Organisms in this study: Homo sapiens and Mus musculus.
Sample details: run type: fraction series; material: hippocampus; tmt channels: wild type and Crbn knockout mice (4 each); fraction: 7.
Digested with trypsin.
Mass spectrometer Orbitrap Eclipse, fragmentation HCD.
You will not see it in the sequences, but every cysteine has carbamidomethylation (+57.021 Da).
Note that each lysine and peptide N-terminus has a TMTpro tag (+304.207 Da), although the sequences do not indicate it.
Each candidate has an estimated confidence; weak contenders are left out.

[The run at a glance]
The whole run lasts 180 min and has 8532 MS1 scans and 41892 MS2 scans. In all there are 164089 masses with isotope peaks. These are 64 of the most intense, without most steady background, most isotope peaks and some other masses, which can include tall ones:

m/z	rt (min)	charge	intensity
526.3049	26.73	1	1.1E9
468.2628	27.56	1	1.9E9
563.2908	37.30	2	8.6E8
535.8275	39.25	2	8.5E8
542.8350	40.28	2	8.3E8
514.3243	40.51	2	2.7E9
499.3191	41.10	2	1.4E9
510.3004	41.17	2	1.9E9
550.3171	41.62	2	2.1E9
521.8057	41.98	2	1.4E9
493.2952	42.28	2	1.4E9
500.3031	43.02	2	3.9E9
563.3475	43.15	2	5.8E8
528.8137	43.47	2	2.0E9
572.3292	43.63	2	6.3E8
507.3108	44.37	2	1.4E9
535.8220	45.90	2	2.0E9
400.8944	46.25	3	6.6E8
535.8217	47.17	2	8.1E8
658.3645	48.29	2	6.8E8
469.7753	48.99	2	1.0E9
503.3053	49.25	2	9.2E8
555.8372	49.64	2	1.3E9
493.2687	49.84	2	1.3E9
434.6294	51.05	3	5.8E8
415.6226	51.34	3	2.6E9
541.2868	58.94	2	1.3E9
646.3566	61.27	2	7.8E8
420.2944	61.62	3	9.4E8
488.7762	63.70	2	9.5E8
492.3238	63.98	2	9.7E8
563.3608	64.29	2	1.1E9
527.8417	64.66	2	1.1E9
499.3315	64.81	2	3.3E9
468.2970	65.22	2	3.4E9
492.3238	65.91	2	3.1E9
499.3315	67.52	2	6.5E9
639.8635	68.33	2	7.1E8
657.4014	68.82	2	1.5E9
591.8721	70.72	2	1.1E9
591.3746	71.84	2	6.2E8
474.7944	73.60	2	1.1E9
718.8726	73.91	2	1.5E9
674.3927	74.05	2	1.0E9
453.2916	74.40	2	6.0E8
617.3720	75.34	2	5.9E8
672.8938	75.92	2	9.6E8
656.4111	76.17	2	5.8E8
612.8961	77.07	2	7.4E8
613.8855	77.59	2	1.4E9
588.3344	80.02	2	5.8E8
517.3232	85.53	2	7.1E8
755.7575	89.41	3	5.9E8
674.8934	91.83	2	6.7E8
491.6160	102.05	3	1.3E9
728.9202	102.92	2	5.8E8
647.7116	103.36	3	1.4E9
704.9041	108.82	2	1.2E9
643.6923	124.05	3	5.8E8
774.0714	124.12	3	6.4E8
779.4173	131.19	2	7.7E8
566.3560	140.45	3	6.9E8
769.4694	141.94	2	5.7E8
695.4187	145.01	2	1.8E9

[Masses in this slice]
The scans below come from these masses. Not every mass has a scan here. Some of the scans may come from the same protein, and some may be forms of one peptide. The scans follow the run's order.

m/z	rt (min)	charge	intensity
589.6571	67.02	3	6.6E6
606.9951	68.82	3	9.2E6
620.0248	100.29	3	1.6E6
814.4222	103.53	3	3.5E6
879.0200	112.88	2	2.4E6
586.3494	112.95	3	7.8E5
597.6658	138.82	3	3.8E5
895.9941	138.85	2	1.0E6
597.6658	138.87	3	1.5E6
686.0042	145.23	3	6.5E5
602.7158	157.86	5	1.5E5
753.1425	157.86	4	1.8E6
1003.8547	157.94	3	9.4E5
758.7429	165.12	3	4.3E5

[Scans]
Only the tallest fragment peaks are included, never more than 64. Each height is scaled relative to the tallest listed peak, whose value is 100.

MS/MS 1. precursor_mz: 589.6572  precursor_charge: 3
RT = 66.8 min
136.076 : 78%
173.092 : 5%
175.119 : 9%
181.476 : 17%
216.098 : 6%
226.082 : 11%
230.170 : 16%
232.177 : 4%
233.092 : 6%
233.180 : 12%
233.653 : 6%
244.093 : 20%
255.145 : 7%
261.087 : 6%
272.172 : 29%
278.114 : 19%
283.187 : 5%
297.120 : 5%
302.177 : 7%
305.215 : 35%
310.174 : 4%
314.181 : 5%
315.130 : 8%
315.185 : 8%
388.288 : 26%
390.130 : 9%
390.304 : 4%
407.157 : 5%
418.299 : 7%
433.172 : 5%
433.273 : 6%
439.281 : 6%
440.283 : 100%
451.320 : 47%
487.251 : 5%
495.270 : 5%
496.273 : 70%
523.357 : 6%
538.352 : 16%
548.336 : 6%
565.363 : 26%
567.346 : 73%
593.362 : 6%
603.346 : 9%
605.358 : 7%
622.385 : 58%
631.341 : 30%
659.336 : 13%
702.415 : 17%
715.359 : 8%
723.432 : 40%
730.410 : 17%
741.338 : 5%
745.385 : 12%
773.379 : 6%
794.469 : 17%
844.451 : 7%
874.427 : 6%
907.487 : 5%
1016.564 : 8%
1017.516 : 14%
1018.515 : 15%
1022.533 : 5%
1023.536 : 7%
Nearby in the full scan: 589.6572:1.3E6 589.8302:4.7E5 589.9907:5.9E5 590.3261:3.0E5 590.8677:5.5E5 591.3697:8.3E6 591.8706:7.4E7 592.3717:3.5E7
Suggested sequence: VYYNEATGNK (99%)
Protein: Tubulin beta-2B chain (Tubb2b, Q9CWF2)
What each peak is:
136.076 → Y immonium
283.187 → y2++
297.120 → NEA-H2O internal
305.215 → tag ion
315.130 → NEA internal
407.157 → YNE internal
451.320 → y1
548.336 → y2-NH3
565.363 → y2
567.346 → b2
605.358 → y3-NH3
622.385 → y3
702.415 → a3
723.432 → y4
730.410 → b3
794.469 → y5
844.451 → b4

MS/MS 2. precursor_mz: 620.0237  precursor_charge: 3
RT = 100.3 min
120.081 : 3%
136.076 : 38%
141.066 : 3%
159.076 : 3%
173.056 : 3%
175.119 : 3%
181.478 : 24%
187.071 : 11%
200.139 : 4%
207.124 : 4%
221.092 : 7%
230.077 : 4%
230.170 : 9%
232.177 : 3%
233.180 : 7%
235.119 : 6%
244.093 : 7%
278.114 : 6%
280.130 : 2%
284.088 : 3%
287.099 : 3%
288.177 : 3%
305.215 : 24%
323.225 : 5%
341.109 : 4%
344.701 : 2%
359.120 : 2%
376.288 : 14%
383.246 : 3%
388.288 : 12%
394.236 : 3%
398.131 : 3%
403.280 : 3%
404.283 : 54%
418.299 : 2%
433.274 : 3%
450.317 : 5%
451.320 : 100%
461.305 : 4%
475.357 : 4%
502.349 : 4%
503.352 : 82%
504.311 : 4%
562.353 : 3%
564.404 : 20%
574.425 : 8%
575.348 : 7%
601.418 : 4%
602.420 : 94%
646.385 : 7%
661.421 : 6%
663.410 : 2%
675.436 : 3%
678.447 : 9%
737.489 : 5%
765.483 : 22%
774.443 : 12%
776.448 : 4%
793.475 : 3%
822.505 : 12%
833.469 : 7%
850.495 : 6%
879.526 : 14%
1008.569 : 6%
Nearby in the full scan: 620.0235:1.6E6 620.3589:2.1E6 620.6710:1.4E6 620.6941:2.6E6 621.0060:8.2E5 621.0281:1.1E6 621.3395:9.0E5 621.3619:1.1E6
Suggested sequence: VVVYGGEGDNLK (99%)
Protein: E3 ubiquitin-protein ligase HECTD3 (Hectd3, Q3U487)
What each peak is:
136.076 → Y immonium
159.076 → GE-CO internal
173.056 → GD internal
187.071 → GE internal
221.092 → YG internal
230.077 → DN internal
244.093 → GGE internal
278.114 → YGG internal
287.099 → GDN internal
305.215 → tag ion
359.120 → GEGD internal
376.288 → a1
404.283 → b1
451.320 → y1
475.357 → a2
503.352 → b2
564.404 → y2
574.425 → a3
602.420 → b3
661.421 → y3-NH3
678.447 → y3
737.489 → a4
765.483 → b4
776.448 → y4-NH3
793.475 → y4
822.505 → b5
833.469 → y5-NH3
850.495 → y5
879.526 → b6
1008.569 → b7

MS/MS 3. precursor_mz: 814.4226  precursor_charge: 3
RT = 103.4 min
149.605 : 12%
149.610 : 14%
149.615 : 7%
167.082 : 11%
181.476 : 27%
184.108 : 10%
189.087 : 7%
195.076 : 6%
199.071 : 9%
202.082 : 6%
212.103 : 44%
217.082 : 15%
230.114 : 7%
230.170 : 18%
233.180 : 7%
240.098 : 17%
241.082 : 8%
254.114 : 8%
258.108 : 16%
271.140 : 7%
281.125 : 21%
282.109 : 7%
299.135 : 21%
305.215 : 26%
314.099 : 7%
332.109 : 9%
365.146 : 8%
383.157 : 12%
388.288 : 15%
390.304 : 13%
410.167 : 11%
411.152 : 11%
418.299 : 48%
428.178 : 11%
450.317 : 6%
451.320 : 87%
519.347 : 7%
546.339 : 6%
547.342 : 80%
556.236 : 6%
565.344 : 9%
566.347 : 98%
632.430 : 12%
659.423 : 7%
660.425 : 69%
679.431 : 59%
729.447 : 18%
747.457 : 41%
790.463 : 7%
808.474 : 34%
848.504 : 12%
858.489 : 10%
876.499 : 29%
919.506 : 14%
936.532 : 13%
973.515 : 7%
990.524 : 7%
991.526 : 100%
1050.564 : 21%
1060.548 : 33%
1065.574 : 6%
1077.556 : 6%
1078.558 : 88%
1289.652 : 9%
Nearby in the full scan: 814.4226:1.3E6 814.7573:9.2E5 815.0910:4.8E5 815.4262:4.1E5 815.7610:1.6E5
Suggested sequence: LELSEDSPNSEQELDK (99%)
Protein: Sickle tail protein (Skt, A2AQ25)
What each peak is:
184.108 → PN-CO internal
189.087 → SE-CO internal
199.071 → SE-H2O internal
202.082 → NS internal
212.103 → PN internal
217.082 → SE internal
230.114 → EQ-CO internal
240.098 → EQ-H2O internal
258.108 → EQ internal
281.125 → SPN-H2O internal
299.135 → SPN internal
305.215 → tag ion
314.099 → SED-H2O internal
332.109 → SED internal
390.304 → a1
418.299 → b1
428.178 → PNSE internal
451.320 → y1
519.347 → a2
547.342 → b2
556.236 → PNSEQ internal
566.347 → y2
632.430 → a3
660.425 → b3
679.431 → y3
729.447 → b4-H2O
747.457 → b4
790.463 → y4-H2O
808.474 → y4
848.504 → a5
858.489 → b5-H2O
876.499 → b5
919.506 → y5-NH3
936.532 → y5
973.515 → b6-H2O
991.526 → b6
1050.564 → a7
1060.548 → b7-H2O
1065.574 → y6
1078.558 → b7
1289.652 → b9

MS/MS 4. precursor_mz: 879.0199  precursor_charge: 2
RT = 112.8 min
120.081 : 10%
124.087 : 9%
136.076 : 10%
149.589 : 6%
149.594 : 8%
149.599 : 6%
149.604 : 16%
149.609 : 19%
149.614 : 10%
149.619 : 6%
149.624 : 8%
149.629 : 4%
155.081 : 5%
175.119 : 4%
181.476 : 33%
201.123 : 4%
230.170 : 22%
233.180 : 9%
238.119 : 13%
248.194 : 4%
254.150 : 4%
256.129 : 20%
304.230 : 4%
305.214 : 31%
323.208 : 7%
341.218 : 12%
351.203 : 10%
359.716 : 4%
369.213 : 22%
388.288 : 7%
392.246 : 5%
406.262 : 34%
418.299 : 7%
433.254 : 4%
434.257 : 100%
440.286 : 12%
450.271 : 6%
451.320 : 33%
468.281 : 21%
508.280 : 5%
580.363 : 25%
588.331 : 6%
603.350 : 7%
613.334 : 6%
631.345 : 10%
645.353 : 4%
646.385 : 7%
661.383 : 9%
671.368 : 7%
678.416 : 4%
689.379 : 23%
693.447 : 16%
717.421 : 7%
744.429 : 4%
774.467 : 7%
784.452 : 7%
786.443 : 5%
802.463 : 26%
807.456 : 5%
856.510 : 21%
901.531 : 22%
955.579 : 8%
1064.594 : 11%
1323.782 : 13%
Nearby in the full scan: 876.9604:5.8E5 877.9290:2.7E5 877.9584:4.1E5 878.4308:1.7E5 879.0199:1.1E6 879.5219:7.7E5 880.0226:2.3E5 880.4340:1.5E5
Suggested sequence: EPGTLVYIEK (99%)
Protein: Sickle tail protein (Skt, A2AQ25) (or a close relative)
What each peak is:
136.076 → Y immonium
155.081 → PG internal
238.119 → PGT-H2O internal
256.129 → PGT internal
305.214 → tag ion
369.213 → PGTL internal
406.262 → a1
434.257 → b1
451.320 → y1
468.281 → PGTLV internal
580.363 → y2
588.331 → b3
631.345 → PGTLVY internal
661.383 → a4
671.368 → b4-H2O
689.379 → b4
693.447 → y3
774.467 → a5
784.452 → b5-H2O
802.463 → b5
856.510 → y4
901.531 → b6
955.579 → y5
1064.594 → b7
1323.782 → y9

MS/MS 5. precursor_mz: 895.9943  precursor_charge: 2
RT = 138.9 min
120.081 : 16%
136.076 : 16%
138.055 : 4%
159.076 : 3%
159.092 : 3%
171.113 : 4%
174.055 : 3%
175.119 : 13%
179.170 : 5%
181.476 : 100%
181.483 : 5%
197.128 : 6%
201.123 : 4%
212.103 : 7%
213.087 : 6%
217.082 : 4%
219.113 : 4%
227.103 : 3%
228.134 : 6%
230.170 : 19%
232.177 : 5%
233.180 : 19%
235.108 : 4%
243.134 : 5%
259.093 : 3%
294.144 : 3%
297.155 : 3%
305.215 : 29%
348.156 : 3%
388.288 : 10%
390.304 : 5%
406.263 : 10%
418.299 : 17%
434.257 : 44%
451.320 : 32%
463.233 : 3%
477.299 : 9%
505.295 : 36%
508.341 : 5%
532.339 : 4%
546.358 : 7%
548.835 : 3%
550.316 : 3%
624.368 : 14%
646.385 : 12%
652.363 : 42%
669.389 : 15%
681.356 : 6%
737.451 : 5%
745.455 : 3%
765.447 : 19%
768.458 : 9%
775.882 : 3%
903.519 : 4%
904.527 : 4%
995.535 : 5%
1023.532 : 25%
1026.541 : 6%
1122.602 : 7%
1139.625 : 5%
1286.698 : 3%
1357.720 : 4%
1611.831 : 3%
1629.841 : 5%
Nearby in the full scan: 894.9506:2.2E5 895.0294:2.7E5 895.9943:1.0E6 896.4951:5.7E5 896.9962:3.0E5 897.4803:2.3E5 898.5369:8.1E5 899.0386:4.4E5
Suggested sequence: EAFLEEVW(diox)K (90%)
Protein: Valine--tRNA ligase (Vars1, Q9Z1Q9)
What each peak is:
120.081 → F immonium
159.092 → W immonium
219.113 → AF internal
243.134 → LE internal
259.093 → EE internal
305.215 → tag ion
406.263 → a1
434.257 → b1
451.320 → y1
477.299 → a2
505.295 → b2
624.368 → a3
652.363 → b3
669.389 → y2
737.451 → a4
765.447 → b4
768.458 → y3
995.535 → a6
1023.532 → b6
1026.541 → y5
1122.602 → b7
1139.625 → y6
1286.698 → y7

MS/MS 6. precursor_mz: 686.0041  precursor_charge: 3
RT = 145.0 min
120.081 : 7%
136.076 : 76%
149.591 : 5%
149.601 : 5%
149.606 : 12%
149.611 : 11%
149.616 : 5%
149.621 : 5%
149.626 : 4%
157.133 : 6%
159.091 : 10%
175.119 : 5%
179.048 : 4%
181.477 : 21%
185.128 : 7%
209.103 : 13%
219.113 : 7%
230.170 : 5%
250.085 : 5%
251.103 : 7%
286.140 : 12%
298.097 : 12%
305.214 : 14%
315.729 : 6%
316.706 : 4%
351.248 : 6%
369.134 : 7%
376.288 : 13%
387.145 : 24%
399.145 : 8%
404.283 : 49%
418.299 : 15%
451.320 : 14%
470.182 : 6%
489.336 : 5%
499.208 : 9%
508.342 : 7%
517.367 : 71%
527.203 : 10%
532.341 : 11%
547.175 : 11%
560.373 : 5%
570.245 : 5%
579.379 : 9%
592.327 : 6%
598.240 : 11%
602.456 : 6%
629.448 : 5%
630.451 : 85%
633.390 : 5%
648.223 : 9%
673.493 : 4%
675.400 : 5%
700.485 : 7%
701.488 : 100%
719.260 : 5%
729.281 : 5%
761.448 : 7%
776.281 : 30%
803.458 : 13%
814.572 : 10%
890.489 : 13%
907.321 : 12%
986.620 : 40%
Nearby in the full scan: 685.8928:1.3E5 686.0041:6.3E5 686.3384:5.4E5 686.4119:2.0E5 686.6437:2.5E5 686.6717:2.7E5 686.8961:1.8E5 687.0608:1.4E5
Suggested sequence: VILALGDYMGATCHAC (99%)
Protein: Eukaryotic initiation factor 4A-II (Eif4a2, P10630)
What each peak is:
136.076 → Y immonium
157.133 → LA-CO internal
179.048 → y1
185.128 → LA internal
209.103 → HA internal
250.085 → y2
286.140 → LGD internal
298.097 → CH internal
305.214 → tag ion
369.134 → y3-H2O
376.288 → a1
387.145 → y3
399.145 → TCH internal
404.283 → b1
470.182 → ATCH internal
517.367 → b2
547.175 → y4
602.456 → a3
630.451 → b3
648.223 → y5
673.493 → a4
701.488 → b4
719.260 → y6
776.281 → y7
814.572 → b5
907.321 → y8
986.620 → b7

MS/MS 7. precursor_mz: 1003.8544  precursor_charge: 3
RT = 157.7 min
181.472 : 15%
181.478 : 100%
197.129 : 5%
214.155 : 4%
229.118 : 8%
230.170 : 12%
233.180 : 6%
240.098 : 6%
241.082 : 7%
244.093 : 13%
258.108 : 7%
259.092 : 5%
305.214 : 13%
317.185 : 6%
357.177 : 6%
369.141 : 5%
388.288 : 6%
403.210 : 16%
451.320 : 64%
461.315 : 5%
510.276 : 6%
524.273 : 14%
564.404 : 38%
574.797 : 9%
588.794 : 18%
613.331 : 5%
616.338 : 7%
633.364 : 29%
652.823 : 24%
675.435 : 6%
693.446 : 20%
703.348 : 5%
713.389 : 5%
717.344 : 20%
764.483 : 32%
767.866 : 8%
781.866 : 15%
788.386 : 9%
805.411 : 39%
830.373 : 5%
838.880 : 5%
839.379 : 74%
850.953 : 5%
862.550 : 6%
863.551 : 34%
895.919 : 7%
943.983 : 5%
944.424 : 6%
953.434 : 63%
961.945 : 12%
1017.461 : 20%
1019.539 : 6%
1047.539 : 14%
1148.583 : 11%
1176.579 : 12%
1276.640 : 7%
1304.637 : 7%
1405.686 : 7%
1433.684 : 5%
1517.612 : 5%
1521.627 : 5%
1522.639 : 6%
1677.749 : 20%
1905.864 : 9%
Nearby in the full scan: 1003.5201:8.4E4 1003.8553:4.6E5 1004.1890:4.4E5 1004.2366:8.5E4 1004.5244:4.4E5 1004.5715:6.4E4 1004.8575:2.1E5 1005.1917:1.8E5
Suggested sequence: RGDGDLEEQEEDIDQIVAEIK (99%)
Protein: Amyloid-beta A4 precursor protein-binding family A member 2 (Apba2, P98084)
What each peak is:
229.118 → DL internal
240.098 → EQ-H2O internal
241.082 → EE-H2O internal
244.093 → DQ internal
258.108 → EQ internal
259.092 → EE internal
305.214 → tag ion
317.185 → b3++
357.177 → IDQ internal
403.210 → b5++
451.320 → y1
461.315 → b1
524.273 → b7++
564.404 → y2
588.794 → b8++
616.338 → b3-NH3
633.364 → b3
652.823 → b9++
675.435 → y3-H2O
693.446 → y3
717.344 → b10++
764.483 → y4
781.866 → b11++
788.386 → b5-NH3
805.411 → b5
830.373 → b12-H2O++
839.379 → b12++
863.551 → y5
895.919 → b13++
944.424 → b14-H2O++
953.434 → b14++
1017.461 → b15++
1019.539 → a7
1047.539 → b7
1148.583 → a8
1176.579 → b8
1276.640 → a9
1304.637 → b9
1405.686 → a10
1433.684 → b10
1677.749 → b12
1905.864 → b14

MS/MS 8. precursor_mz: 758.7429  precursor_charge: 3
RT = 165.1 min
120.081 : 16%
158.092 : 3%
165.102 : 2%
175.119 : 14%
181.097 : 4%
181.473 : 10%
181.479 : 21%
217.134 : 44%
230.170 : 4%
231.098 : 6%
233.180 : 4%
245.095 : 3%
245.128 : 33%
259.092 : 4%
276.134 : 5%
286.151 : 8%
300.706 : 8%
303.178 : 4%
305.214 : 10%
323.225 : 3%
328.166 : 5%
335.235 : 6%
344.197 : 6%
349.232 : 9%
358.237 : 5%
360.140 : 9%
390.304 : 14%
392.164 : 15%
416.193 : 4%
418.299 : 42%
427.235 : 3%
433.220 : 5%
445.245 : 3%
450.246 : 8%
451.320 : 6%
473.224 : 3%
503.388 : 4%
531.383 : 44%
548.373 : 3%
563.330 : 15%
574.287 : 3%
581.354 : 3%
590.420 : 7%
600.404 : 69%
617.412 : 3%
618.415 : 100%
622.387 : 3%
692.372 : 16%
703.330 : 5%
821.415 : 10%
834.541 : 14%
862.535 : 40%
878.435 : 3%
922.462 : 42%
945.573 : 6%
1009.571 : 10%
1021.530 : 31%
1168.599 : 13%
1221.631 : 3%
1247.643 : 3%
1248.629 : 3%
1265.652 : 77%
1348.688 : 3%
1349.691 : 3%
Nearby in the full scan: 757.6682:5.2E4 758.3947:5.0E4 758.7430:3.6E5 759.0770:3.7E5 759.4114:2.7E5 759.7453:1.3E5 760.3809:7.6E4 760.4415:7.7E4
Suggested sequence: LLSPFM(ox)PFVTEELFQR (99%)
Protein: Valine--tRNA ligase (Vars1, Q9Z1Q9)
What each peak is:
120.081 → F immonium
158.092 → y1-NH3
175.119 → y1
217.134 → PF-CO internal
231.098 → TE internal
245.095 → M(ox)P internal
245.128 → PF internal
259.092 → EE internal
276.134 → FQ internal
286.151 → y2-NH3
303.178 → y2
305.214 → tag ion
344.197 → PFV internal
360.140 → TEE internal
390.304 → a1
392.164 → PFM(ox) internal
418.299 → b1
433.220 → y3-NH3
445.245 → LSPF internal
450.246 → y3
473.224 → TEEL internal
503.388 → a2
531.383 → b2
563.330 → y4
574.287 → PFVTE internal
590.420 → a3
600.404 → b3-H2O
618.415 → b3
692.372 → y5
703.330 → PFVTEE internal
821.415 → y6
834.541 → a5
862.535 → b5
922.462 → y7
945.573 → b6-CH4SO
1009.571 → b6
1021.530 → y8
1168.599 → y9
1247.643 → y10-H2O
1248.629 → y10-NH3
1265.652 → y10
1348.688 → y11-CH4SO
1349.691 → y11-CH4SO iso1

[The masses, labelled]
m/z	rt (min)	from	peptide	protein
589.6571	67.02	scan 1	VYYNEATGNK	Tubb2b
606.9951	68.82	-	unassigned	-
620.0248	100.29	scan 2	VVVYGGEGDNLK	Hectd3
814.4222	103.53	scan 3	LELSEDSPNSEQELDK	Skt
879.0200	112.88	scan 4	EPGTLVYIEK	Skt (or a close relative)
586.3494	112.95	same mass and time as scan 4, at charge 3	EPGTLVYIEK	Skt (or a close relative)
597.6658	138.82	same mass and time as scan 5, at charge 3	EAFLEEVW(diox)K	Vars1
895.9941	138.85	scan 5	EAFLEEVW(diox)K	Vars1
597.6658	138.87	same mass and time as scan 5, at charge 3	EAFLEEVW(diox)K	Vars1
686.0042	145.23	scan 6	VILALGDYMGATCHAC	Eif4a2
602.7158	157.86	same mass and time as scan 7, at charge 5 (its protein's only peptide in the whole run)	RGDGDLEEQEEDIDQIVAEIK	Apba2 (rests on one peptide)
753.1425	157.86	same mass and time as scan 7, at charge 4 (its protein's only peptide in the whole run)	RGDGDLEEQEEDIDQIVAEIK	Apba2 (rests on one peptide)
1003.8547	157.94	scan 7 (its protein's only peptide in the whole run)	RGDGDLEEQEEDIDQIVAEIK	Apba2 (rests on one peptide)
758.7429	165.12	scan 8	LLSPFM(ox)PFVTEELFQR	Vars1

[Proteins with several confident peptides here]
- Scans 3 and 4: 2 peptides of Sickle tail protein (Skt, A2AQ25). These scans cover residues 514-523 and 1029-1044 of its 1946 residues. 1 of the peptides could also come from a close relative.
- Scans 5 and 8: 2 peptides of Valine--tRNA ligase (Vars1, Q9Z1Q9). These scans cover residues 409-417 and 1058-1073 of its 1263 residues.